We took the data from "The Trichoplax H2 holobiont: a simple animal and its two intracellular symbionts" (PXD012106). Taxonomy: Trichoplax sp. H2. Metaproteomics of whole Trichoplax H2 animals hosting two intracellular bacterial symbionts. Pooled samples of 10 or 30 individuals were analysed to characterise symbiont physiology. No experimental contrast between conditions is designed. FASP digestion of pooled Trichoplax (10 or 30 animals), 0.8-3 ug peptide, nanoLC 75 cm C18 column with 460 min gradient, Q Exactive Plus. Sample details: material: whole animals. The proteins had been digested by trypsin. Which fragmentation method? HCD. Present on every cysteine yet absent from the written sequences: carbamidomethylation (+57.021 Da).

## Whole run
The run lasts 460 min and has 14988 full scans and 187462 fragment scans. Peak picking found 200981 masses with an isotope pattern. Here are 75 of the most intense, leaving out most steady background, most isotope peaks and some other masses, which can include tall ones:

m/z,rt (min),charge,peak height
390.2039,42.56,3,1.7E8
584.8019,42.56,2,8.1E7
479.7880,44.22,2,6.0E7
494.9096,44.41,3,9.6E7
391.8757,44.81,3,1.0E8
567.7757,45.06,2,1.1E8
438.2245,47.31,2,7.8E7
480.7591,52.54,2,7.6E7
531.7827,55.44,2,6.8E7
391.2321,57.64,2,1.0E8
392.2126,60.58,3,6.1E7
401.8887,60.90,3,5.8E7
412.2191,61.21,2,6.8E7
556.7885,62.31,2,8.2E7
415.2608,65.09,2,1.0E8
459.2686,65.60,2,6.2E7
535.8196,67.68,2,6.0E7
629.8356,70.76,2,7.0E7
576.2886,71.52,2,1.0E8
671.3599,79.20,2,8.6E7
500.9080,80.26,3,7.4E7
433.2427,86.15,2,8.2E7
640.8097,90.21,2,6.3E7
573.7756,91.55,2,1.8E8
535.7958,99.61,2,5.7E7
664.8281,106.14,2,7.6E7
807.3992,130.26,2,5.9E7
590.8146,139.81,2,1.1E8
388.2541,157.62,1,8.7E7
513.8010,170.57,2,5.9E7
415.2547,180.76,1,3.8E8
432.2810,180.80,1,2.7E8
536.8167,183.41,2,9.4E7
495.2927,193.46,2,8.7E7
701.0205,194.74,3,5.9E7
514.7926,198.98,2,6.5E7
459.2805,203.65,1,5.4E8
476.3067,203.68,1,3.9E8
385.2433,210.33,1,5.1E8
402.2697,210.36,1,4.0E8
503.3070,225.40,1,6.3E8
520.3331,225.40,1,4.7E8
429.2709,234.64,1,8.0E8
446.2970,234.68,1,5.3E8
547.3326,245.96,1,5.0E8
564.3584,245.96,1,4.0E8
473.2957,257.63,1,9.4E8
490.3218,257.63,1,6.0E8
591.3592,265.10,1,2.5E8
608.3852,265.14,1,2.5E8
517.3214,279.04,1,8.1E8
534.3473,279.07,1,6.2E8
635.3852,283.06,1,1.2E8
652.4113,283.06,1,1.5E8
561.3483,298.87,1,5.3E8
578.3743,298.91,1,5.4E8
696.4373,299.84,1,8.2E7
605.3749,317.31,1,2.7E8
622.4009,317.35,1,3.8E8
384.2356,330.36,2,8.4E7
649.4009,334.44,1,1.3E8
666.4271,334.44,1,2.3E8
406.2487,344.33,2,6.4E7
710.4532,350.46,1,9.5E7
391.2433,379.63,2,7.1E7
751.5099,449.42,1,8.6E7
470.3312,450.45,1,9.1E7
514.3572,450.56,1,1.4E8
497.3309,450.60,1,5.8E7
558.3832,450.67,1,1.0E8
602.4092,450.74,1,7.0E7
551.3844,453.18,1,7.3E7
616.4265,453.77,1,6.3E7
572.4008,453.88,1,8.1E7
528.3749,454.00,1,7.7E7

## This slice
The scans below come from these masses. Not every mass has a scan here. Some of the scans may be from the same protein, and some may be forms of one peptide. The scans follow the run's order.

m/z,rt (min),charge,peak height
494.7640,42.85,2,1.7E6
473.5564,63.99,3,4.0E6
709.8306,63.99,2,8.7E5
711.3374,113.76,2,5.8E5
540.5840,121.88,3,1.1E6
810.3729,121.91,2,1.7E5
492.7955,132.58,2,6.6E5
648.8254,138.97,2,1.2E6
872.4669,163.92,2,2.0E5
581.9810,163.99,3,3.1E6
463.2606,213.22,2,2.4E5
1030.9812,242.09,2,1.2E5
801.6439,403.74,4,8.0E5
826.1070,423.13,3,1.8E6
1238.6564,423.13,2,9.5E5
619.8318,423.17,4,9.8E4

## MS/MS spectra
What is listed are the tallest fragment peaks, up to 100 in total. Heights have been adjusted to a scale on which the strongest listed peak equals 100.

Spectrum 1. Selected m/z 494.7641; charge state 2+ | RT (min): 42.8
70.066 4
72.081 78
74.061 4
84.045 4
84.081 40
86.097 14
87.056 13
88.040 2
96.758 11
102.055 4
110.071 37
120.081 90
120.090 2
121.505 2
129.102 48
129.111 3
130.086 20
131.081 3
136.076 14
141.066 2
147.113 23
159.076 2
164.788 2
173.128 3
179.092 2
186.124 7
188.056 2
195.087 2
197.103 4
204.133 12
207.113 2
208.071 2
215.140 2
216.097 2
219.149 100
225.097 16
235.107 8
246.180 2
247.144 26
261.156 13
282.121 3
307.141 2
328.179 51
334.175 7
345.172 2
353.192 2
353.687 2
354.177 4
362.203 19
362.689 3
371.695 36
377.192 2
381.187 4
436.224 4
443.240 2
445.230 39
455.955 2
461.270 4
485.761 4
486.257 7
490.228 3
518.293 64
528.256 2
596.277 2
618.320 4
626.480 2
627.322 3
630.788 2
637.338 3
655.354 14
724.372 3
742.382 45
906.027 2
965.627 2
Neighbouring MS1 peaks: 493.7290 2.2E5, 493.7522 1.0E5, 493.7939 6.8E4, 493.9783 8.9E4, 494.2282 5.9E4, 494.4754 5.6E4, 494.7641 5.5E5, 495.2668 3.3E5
Marked peaks: nothing assigned
Proposed peptides: unknown

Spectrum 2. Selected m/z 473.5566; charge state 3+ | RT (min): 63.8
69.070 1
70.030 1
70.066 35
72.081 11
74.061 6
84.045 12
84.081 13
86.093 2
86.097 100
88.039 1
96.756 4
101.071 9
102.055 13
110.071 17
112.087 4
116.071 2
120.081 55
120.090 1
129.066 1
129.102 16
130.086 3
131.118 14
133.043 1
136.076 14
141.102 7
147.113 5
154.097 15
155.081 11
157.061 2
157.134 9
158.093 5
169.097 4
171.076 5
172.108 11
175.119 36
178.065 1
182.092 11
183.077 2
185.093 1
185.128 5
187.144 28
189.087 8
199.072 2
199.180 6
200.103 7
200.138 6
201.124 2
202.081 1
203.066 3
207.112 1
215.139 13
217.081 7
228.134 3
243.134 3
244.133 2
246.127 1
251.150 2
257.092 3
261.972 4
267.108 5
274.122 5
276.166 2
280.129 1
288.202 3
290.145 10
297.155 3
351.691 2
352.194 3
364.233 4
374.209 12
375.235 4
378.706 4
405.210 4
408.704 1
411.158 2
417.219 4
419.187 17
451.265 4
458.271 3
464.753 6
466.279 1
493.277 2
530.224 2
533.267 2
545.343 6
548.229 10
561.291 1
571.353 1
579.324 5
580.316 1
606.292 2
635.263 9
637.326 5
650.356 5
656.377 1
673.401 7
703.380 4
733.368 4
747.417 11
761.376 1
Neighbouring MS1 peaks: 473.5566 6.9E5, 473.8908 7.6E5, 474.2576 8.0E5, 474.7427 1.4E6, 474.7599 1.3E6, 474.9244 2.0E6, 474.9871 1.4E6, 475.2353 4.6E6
Marked peaks: {"y1 +R": 175.119, "y2 +D": 290.145, "y3 +E": 419.187, "y4 +E": 548.229, "y5 +S": 635.263, "b3 +IIH": 364.233, "b4 +E": 493.277, "b6 +SG": 637.326, "y1-NH3": 158.093, "y4-H2O": 530.224, "a2": 199.180, "internal HESG": 411.158, "imm E-H2O": 84.045, "imm L/I": 86.097, "imm D": 88.039, "imm E": 102.055, "imm H": 110.071, "imm R-NH3": 112.087, "imm F": 120.081}
Proposed peptides:
* IIHESGFSEEDR (prob. 99%)
Protein: Guanine nucleotide-binding protein G(I) subunit alpha (TRIADDRAFT_50797, B3S739, Trichoplax adhaerens)

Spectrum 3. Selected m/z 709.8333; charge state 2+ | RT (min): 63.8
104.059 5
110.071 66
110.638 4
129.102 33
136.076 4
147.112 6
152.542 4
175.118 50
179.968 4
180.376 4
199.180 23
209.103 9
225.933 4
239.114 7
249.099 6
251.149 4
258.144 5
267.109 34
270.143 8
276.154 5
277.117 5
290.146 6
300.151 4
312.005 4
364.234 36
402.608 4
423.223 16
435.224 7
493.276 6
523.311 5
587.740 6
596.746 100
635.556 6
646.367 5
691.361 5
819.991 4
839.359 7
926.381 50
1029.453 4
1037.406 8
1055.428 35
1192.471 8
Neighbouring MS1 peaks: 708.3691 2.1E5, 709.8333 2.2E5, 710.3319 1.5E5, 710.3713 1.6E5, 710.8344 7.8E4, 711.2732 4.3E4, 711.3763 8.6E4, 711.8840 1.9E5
Same neutral mass as scan 2, in a different charge state and at about the same time. The peaks in common include scan 2's b3, b4, y1 and y2.
Marked peaks: {"y1 +R": 175.118, "y2 +D": 290.146, "y7": 839.359, "y8 +S": 926.381, "y9 +E": 1055.428, "y10++ +H": 596.746, "b3 +IIH": 364.234, "b4 +E": 493.276, "y10-H2O++": 587.740, "a2": 199.180, "internal HE-CO": 239.114, "internal HE-H2O": 249.099, "internal IH": 251.149, "internal HE": 267.109, "imm H": 110.071}
Proposed peptides:
* IIHESGFSEEDR (prob. 99%)
Protein: Guanine nucleotide-binding protein G(I) subunit alpha (TRIADDRAFT_50797, B3S739, Trichoplax adhaerens)

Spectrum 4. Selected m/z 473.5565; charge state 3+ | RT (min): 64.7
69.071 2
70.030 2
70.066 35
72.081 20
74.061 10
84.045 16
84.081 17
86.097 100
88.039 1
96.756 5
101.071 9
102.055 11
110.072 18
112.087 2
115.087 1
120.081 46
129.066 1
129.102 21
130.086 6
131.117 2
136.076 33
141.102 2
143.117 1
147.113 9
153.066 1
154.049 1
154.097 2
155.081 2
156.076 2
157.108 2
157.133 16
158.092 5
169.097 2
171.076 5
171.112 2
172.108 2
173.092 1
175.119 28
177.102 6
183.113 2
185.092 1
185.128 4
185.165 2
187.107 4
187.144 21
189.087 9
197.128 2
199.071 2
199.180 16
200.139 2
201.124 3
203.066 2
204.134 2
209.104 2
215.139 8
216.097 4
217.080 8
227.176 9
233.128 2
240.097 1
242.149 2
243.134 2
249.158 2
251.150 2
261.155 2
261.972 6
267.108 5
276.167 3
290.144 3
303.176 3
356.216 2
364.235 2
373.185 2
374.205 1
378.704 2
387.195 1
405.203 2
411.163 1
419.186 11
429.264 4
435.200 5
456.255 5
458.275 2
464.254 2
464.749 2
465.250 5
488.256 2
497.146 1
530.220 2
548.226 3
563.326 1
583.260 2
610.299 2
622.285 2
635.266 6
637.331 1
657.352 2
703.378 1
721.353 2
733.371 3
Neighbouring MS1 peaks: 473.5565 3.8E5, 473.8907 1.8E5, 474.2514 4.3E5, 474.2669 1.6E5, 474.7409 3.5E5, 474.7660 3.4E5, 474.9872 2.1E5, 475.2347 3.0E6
The same precursor as scan 2. Shared peaks include scan 2's b3, b6, y1, y2, y3, y4 and y5.
Marked peaks: {"y1 +R": 175.119, "y2 +D": 290.144, "y3 +E": 419.186, "y4 +E": 548.226, "y5 +S": 635.266, "b2 +II": 227.176, "b3 +H": 364.235, "b6 +ESG": 637.331, "y1-H2O": 157.108, "y1-NH3": 158.092, "y4-H2O": 530.220, "a2": 199.180, "internal HESG": 411.163, "imm E-H2O": 84.045, "imm L/I": 86.097, "imm D": 88.039, "imm E": 102.055, "imm H": 110.072, "imm R-NH3": 112.087, "imm F": 120.081}
Proposed peptides:
* IIHESGFSEEDR (prob. 99%)
Protein: Guanine nucleotide-binding protein G(I) subunit alpha (TRIADDRAFT_50797, B3S739, Trichoplax adhaerens)

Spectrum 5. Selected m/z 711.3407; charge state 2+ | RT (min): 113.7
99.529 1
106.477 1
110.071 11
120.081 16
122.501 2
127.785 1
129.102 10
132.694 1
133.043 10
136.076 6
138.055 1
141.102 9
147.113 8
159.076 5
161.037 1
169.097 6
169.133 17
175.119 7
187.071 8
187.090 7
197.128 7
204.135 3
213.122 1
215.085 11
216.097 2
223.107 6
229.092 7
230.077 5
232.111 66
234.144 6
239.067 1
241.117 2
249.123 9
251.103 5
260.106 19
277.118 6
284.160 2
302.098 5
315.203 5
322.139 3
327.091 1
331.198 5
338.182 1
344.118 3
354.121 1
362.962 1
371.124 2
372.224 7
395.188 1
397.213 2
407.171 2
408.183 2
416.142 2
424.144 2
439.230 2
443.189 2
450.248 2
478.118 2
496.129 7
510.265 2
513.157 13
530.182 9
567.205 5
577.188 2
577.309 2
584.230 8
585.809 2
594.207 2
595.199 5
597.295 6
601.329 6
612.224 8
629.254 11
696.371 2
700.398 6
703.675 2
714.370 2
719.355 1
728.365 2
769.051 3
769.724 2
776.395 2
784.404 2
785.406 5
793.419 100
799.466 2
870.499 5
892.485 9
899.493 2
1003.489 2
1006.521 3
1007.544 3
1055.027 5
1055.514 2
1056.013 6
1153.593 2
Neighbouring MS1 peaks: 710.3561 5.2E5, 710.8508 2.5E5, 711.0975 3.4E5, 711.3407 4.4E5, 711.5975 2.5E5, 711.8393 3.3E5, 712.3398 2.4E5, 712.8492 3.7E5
Marked peaks: {"y1 +R": 175.119, "y2 +Y": 338.182, "y3 +T": 439.230, "y4 +A": 510.265, "y5 +S": 597.295, "y6 +V": 696.371, "y7 +P": 793.419, "y7++": 397.213, "y8 +V": 892.485, "y9 +N": 1006.521, "b2 +DA": 187.071, "b3 +D": 302.098, "b4 +N": 416.142, "b5 +N": 530.182, "b6 +V": 629.254, "y7-NH3": 776.395, "b5-NH3": 513.157, "b6-NH3": 612.224, "a2": 159.076, "internal PVS": 284.160, "internal DNN": 344.118, "internal DNNV": 443.189, "imm Y": 136.076}
Proposed peptides:
* DADNNVPVSATYR (prob. 90%)
Protein: Uncharacterized protein (TRIADDRAFT_33302, B3SCJ5, Trichoplax adhaerens)

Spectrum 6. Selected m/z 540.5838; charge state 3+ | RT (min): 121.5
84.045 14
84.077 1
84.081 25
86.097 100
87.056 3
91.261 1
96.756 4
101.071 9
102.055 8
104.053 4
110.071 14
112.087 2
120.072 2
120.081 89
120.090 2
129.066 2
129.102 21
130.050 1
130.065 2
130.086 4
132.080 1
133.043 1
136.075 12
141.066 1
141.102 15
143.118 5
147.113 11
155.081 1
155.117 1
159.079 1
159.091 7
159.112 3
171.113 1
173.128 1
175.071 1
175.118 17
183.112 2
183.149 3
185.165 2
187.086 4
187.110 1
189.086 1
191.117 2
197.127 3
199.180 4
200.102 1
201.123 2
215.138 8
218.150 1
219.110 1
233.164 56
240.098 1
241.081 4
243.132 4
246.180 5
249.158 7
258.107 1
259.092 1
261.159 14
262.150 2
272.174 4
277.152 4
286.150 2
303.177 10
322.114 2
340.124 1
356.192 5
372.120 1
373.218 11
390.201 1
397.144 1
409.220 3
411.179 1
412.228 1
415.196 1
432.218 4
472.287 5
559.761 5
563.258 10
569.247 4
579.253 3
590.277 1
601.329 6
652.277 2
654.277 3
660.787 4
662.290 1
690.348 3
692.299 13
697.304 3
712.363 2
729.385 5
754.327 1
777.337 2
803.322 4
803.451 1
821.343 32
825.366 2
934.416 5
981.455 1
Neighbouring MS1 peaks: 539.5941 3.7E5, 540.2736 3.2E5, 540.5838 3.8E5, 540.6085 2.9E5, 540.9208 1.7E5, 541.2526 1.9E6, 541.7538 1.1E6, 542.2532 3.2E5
Marked peaks: {"y1 +R": 175.118, "y2 +S": 262.150, "y3 +F": 409.220, "y4 +C": 569.247, "y5 +Q": 697.304, "y6 +Q": 825.366, "y8 +GV": 981.455, "y9++ +H": 559.761, "y11++ +SD": 660.787, "y11-NH3++": 652.277, "a2": 272.174, "internal SDH-H2O": 322.114, "internal SDH": 340.124, "internal VQQ": 356.192, "internal SDHG": 397.144, "imm Q-NH3": 84.045, "imm L/I": 86.097, "imm Q": 101.071, "imm H": 110.071, "imm R-NH3": 112.087, "imm F": 120.081, "imm C(cam)": 133.043, "imm W": 159.091}
Proposed peptides:
* LWSDHGVQQCFSR (prob. 99%)
Protein: Guanine nucleotide-binding protein G(I) subunit alpha (TRIADDRAFT_50797, B3S739, Trichoplax adhaerens)
Further peaks fit a co-eluting peptide: FLEEMEQR [z=2] - b2 261.159, y2 303.177, b3 390.201, y3 432.218, y4 563.258, y5 692.299, y6 821.343

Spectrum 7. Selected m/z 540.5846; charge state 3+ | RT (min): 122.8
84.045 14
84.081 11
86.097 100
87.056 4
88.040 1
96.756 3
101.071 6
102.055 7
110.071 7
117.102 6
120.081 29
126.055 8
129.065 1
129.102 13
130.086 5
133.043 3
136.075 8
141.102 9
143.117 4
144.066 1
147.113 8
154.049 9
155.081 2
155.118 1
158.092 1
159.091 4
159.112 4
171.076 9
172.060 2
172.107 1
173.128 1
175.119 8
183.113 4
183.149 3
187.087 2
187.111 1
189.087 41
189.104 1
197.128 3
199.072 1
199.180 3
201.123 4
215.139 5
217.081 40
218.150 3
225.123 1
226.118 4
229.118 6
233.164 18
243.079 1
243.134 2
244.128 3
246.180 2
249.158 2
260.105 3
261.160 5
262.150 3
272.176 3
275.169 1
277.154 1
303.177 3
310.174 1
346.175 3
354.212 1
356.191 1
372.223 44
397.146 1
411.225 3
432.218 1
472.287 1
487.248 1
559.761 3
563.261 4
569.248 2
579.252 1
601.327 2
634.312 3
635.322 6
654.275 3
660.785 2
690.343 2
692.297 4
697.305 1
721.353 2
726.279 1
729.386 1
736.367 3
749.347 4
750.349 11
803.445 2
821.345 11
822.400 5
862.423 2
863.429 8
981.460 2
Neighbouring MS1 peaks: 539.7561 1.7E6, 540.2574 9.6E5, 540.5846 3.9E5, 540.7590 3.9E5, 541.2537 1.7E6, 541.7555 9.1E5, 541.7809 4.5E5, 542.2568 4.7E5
Same precursor as scan 6. Shared peaks include scan 6's y1, y2, y4, y5, y8, y9++ and y11++.
Marked peaks: {"y1 +R": 175.119, "y2 +S": 262.150, "y4 +CF": 569.248, "y5 +Q": 697.305, "y8 +GVQ": 981.460, "y9++ +H": 559.761, "y11++ +SD": 660.785, "y1-NH3": 158.092, "a2": 272.176, "internal VQQ": 356.191, "internal SDHG": 397.146, "imm Q-NH3": 84.045, "imm L/I": 86.097, "imm D": 88.040, "imm Q": 101.071, "imm H": 110.071, "imm F": 120.081, "imm C(cam)": 133.043, "imm W": 159.091}
Proposed peptides:
* LWSDHGVQQCFSR (prob. 95%)
Protein: Guanine nucleotide-binding protein G(I) subunit alpha (TRIADDRAFT_50797, B3S739, Trichoplax adhaerens)
Further peaks fit a co-eluting peptide: SEIDFDPGAK [z=2] - y1 147.113, b2 217.081, y2 218.150, y3 275.169, y4 372.223, y5 487.248, y7 749.347, y8 862.423

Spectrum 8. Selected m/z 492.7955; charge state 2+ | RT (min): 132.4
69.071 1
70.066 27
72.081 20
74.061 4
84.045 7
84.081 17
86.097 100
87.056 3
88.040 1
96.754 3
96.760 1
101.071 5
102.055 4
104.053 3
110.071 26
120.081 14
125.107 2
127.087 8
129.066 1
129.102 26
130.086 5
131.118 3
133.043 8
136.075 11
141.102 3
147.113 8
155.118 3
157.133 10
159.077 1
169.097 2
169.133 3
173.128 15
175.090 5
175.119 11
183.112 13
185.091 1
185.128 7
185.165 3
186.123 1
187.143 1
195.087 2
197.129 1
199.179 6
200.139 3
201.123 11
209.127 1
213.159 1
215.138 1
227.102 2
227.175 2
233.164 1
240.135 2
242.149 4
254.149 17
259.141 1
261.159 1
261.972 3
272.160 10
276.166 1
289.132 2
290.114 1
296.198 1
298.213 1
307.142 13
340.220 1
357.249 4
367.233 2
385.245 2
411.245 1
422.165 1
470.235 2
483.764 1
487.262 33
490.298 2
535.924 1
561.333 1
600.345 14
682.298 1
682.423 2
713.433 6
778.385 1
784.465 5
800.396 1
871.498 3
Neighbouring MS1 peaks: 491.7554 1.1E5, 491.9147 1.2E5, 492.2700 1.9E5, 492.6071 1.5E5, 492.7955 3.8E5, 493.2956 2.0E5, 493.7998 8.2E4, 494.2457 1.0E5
Marked peaks: {"y1 +R": 175.119, "y2 +T": 276.166, "y4 +PN": 487.262, "y5 +L": 600.345, "y6 +L": 713.433, "y7 +A": 784.465, "y8 +S": 871.498, "b2 +LS": 201.123, "b3 +A": 272.160, "b4 +L": 385.245, "y2-NH3": 259.141, "y4-NH3": 470.235, "b2-H2O": 183.112, "b3-H2O": 254.149, "b4-H2O": 367.233, "a2": 173.128, "a4": 357.249, "internal AL-CO": 157.133, "internal SA": 159.077, "internal AL": 185.128, "internal LL-CO": 199.179, "internal LL": 227.175, "internal ALL": 298.213, "imm P": 70.066, "imm T": 74.061, "imm L/I": 86.097, "imm N": 87.056}
Proposed peptides:
* LSALLPNTR (prob. 99%)
Protein: Uncharacterized protein (TRIADDRAFT_33302, B3SCJ5, Trichoplax adhaerens)

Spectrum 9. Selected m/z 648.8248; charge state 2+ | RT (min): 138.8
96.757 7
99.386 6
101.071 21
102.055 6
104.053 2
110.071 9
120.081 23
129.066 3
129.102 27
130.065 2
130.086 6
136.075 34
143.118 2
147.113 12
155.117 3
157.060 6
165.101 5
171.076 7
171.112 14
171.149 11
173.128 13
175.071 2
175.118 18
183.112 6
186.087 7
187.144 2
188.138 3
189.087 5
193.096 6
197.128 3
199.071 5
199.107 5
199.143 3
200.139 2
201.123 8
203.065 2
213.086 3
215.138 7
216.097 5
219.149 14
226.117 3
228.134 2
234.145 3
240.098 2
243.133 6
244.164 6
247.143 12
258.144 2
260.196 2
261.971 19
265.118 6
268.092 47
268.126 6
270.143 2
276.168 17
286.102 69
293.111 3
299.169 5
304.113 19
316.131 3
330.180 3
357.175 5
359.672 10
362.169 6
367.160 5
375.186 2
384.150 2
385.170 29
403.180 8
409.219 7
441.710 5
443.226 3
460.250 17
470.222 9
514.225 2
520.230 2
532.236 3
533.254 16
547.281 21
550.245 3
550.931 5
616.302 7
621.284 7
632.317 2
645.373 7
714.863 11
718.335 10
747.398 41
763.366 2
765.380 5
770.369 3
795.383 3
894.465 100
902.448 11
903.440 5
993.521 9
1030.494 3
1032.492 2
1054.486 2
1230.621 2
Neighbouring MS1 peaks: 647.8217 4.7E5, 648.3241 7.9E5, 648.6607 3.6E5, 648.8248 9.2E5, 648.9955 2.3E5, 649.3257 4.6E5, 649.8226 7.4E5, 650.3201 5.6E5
Marked peaks: {"y1 +R": 175.118, "y4 +PTS": 460.250, "y5 +S": 547.281, "y7 +VT": 747.398, "y8 +F": 894.465, "b2 +DS": 203.065, "b3 +T": 304.113, "b4 +V": 403.180, "b5 +F": 550.245, "y4-NH3": 443.226, "b3-H2O": 286.102, "b4-H2O": 385.170, "b5-H2O": 532.236, "a2": 175.071, "a4": 375.186, "imm F": 120.081}
Proposed peptides:
* DSTVFVTSPTSR (prob. 99%)
Protein: Uncharacterized protein (TRIADDRAFT_33302, B3SCJ5, Trichoplax adhaerens)

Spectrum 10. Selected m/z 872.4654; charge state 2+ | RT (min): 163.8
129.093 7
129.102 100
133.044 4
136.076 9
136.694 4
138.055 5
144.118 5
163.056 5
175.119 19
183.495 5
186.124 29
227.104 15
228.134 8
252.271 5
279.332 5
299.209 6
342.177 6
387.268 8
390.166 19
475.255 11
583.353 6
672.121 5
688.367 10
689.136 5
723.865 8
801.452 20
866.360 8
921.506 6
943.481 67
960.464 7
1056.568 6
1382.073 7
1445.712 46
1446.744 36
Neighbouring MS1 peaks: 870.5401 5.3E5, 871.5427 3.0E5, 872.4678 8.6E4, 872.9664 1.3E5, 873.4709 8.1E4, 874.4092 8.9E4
Marked peaks: {"y1 +R": 175.119, "y3 +VL": 387.268, "y8": 943.481, "y9 +I": 1056.568, "y12 +PEY": 1445.712, "b3 +LGK": 299.209, "b6 +PEY": 688.367, "b7 +I": 801.452, "internal PEY": 390.166, "imm Y": 136.076}
Proposed peptides:
* LGKPEYIPSEQDVLR (prob. 90%)
Protein: Guanine nucleotide-binding protein G(I) subunit alpha (TRIADDRAFT_50797, B3S739, Trichoplax adhaerens)

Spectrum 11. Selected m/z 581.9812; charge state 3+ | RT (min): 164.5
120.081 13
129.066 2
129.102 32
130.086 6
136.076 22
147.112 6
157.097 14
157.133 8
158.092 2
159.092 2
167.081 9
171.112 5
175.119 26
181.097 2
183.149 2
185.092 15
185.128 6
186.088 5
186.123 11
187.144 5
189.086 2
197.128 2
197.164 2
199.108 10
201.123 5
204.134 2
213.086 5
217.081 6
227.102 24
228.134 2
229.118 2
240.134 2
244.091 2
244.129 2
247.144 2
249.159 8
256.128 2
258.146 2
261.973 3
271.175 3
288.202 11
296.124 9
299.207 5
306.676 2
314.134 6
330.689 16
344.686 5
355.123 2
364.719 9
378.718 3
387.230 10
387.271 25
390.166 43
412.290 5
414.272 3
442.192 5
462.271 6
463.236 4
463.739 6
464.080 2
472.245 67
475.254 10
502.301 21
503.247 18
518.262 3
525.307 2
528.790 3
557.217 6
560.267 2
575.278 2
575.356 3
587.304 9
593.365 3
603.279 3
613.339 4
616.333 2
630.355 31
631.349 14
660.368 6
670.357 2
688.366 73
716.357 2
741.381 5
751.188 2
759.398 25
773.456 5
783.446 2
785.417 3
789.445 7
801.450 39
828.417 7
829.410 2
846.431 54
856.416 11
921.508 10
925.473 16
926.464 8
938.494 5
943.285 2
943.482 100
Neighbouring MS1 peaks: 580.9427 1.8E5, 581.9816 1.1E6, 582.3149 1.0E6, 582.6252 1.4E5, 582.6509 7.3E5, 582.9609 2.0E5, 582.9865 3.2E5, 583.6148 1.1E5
The same neutral mass as scan 10, at another charge. Recurring here: that scan's b3, b6, b7, y1, y3 and y8.
Marked peaks: {"y1 +R": 175.119, "y2 +L": 288.202, "y3 +V": 387.271, "y4 +D": 502.301, "y5 +Q": 630.355, "y6 +E": 759.398, "y7 +S": 846.431, "y8 +P": 943.482, "y8++": 472.245, "y9++ +I": 528.790, "b2 +LG": 171.112, "b3 +K": 299.207, "b5 +PE": 525.307, "b6 +Y": 688.366, "b6++": 344.686, "b7 +I": 801.450, "b14++": 785.417, "y1-NH3": 158.092, "y2-NH3": 271.175, "y5-H2O++": 306.676, "y6-H2O": 741.381, "y7-H2O": 828.417, "y7-NH3": 829.410, "y8-H2O": 925.473, "y8-NH3": 926.464, "y8-H2O++": 463.236, "b6-H2O": 670.357, "b7-H2O": 783.446, "a6": 660.368, "a7": 773.456, "internal PS-CO": 157.097, "internal PS-H2O": 167.081, "internal PS": 185.092, "internal GK": 186.123, "internal SE-CO": 189.086, "internal PE-CO": 199.108, "internal SE": 217.081, "internal PE": 227.102, "internal QD": 244.091, "internal PSE-H2O": 296.124, "internal PSE": 314.134, "internal PEY": 390.166, "internal PSEQ": 442.192, "internal PEYI": 503.247, "internal KPEY": 518.262, "internal PSEQD": 557.217, "imm Y": 136.076}
Proposed peptides:
* LGKPEYIPSEQDVLR (prob. 99%)
Protein: Guanine nucleotide-binding protein G(I) subunit alpha (TRIADDRAFT_50797, B3S739, Trichoplax adhaerens)

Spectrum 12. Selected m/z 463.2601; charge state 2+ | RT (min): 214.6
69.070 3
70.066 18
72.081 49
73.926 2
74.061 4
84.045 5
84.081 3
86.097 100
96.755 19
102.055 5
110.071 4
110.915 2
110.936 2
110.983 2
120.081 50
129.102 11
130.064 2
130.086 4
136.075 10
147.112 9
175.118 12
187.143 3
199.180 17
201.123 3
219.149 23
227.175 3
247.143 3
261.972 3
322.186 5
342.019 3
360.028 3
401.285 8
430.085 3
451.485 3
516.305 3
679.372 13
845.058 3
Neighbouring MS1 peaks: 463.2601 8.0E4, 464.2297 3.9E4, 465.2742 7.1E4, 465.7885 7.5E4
Marked peaks: {"y1 +R": 175.118, "y3 +LL": 401.285, "y4 +D": 516.305, "y5 +Y": 679.372, "b2 +VF": 247.143, "a2": 219.149, "internal LL-CO": 199.180, "internal LL": 227.175, "imm V": 72.081, "imm L/I": 86.097, "imm F": 120.081, "imm Y": 136.075}
Proposed peptides:
* VFYDLLR (prob. 90%)
Protein: small monomeric GTPase (TRIADDRAFT_22031, B3RTD8, Trichoplax adhaerens)

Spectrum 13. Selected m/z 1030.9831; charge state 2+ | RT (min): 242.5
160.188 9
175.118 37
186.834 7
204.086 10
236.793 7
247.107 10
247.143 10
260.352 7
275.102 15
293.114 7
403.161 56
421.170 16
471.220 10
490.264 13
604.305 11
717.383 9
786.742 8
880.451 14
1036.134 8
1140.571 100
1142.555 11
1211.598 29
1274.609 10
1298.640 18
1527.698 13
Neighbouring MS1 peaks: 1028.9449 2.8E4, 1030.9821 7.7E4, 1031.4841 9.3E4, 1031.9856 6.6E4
Marked peaks: {"y1 +R": 175.118, "y4 +SID": 490.264, "y5 +N": 604.305, "y6 +L": 717.383, "y7 +Y": 880.451, "y9 +PY": 1140.571, "y10 +A": 1211.598, "y11 +S": 1298.640, "y13 +ND": 1527.698, "b2 +EY": 293.114, "b3 +Q": 421.170, "b2-H2O": 275.102, "b3-H2O": 403.161, "internal QLND": 471.220}
Proposed peptides:
* EYQLNDSAPYYLNSIDR (prob. 99%)
Protein: Guanine nucleotide-binding protein G(I) subunit alpha (TRIADDRAFT_50797, B3S739, Trichoplax adhaerens)

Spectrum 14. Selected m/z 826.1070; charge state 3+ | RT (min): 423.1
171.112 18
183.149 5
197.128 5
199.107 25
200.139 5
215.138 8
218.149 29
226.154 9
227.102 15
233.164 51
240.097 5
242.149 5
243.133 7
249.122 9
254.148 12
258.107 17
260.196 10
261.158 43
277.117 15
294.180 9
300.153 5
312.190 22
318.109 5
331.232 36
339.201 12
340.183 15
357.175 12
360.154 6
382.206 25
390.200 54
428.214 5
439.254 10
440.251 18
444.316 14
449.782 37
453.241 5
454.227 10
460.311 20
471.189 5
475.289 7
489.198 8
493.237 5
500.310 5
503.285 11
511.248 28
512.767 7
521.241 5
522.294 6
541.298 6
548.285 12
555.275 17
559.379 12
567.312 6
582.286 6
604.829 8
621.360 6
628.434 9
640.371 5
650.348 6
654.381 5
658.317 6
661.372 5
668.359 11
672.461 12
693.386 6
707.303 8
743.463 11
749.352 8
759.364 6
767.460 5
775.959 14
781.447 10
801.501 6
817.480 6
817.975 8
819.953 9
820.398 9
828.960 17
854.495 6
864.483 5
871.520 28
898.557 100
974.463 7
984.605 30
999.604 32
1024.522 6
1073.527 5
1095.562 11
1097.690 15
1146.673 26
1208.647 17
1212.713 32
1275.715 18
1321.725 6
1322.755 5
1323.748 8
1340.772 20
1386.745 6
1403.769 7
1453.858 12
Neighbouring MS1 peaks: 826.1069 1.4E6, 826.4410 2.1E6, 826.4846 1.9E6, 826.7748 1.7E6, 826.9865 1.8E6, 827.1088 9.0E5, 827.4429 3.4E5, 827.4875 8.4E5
Marked peaks: {"y2 +LK": 260.196, "y4 +SL": 460.311, "y5 +V": 559.379, "y6 +I": 672.461, "y7 +E": 801.501, "y8 +P": 898.557, "y8++": 449.782, "y9 +T": 999.604, "y9++": 500.310, "y10 +F": 1146.673, "y11 +E": 1275.715, "y12 +Q": 1403.769, "y15++ +PGV": 828.960, "y16++ +A": 864.483, "b2 +LF": 261.158, "b3 +E": 390.200, "b4 +I": 503.285, "b6 +MD": 749.352, "b9 +APG": 974.463, "b10 +V": 1073.527, "y12-NH3": 1386.745, "y12-H2O++": 693.386, "y15-H2O++": 819.953, "a2": 233.164, "a4": 475.289, "internal PGV": 254.148, "internal MDA": 318.109, "internal PEI": 340.183, "internal VQE": 357.175, "internal PGVQ": 382.206, "internal PEIV": 439.254, "internal EIMD": 489.198, "internal PGVQE": 511.248, "internal FEIM": 521.241, "internal PGVQEF": 658.317}
Proposed peptides:
* LFEIMDAPGVQEFTPEIVSLLK (prob. 99%)
Protein: Guanine nucleotide-binding protein G(I) subunit alpha (TRIADDRAFT_50797, B3S739, Trichoplax adhaerens)

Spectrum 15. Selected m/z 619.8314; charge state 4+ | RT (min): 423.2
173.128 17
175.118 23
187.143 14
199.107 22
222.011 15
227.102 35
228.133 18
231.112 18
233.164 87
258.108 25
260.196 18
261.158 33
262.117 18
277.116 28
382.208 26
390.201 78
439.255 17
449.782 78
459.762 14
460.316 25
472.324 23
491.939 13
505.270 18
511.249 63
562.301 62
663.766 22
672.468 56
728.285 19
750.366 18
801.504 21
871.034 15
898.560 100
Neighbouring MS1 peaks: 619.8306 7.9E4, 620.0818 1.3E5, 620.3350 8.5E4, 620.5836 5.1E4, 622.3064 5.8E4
Same neutral mass as scan 14, at another charge and at about the same time. The peaks in common include that scan's b2, b3, y2, y4, y6, y7, y8 and y8++.
Marked peaks: {"y2 +LK": 260.196, "y3++ +L": 187.143, "y4 +S": 460.316, "y6 +IV": 672.468, "y7 +E": 801.504, "y8 +P": 898.560, "y8++": 449.782, "b2 +LF": 261.158, "b3 +E": 390.201, "a2": 233.164, "internal TP": 199.107, "internal PE": 227.102, "internal VQ": 228.133, "internal QE": 258.108, "internal FE": 277.116, "internal PGVQ": 382.208, "internal PEIV": 439.255, "internal PGVQE": 511.249}
Proposed peptides:
* LFEIMDAPGVQEFTPEIVSLLK (prob. 90%)
Protein: Guanine nucleotide-binding protein G(I) subunit alpha (TRIADDRAFT_50797, B3S739, Trichoplax adhaerens)

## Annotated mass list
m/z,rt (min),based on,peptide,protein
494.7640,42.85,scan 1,unknown,-
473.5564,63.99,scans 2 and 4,IIHESGFSEEDR,Guanine nucleotide-binding protein G(I) subunit alpha (B3S739)
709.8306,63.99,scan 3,IIHESGFSEEDR,Guanine nucleotide-binding protein G(I) subunit alpha (B3S739)
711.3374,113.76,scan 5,DADNNVPVSATYR,Uncharacterized protein (B3SCJ5)
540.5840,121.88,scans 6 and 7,LWSDHGVQQCFSR,Guanine nucleotide-binding protein G(I) subunit alpha (B3S739)
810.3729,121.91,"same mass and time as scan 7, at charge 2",LWSDHGVQQCFSR,Guanine nucleotide-binding protein G(I) subunit alpha (B3S739)
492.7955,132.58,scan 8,LSALLPNTR,Uncharacterized protein (B3SCJ5)
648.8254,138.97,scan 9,DSTVFVTSPTSR,Uncharacterized protein (B3SCJ5)
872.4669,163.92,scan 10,LGKPEYIPSEQDVLR,Guanine nucleotide-binding protein G(I) subunit alpha (B3S739)
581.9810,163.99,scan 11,LGKPEYIPSEQDVLR,Guanine nucleotide-binding protein G(I) subunit alpha (B3S739)
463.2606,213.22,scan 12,VFYDLLR,small monomeric GTPase (B3RTD8)
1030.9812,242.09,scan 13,EYQLNDSAPYYLNSIDR,Guanine nucleotide-binding protein G(I) subunit alpha (B3S739)
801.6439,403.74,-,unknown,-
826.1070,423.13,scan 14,LFEIMDAPGVQEFTPEIVSLLK,Guanine nucleotide-binding protein G(I) subunit alpha (B3S739)
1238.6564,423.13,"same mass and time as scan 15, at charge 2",LFEIMDAPGVQEFTPEIVSLLK,Guanine nucleotide-binding protein G(I) subunit alpha (B3S739)
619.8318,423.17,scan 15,LFEIMDAPGVQEFTPEIVSLLK,Guanine nucleotide-binding protein G(I) subunit alpha (B3S739)

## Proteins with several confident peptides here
- Scans 2, 3, 4, 6, 7, 10, 11, 13, 14 and 15: 5 peptides of Guanine nucleotide-binding protein G(I) subunit alpha (TRIADDRAFT_50797, B3S739, Trichoplax adhaerens). These scans cover residues 55-66, 108-129, 131-143 and 146-177 of its 355 residues.
- Scans 5, 8 and 9: 3 peptides of Uncharacterized protein (TRIADDRAFT_33302, B3SCJ5, Trichoplax adhaerens). These scans cover residues 258-269, 406-418 and 520-528 of its 601 residues.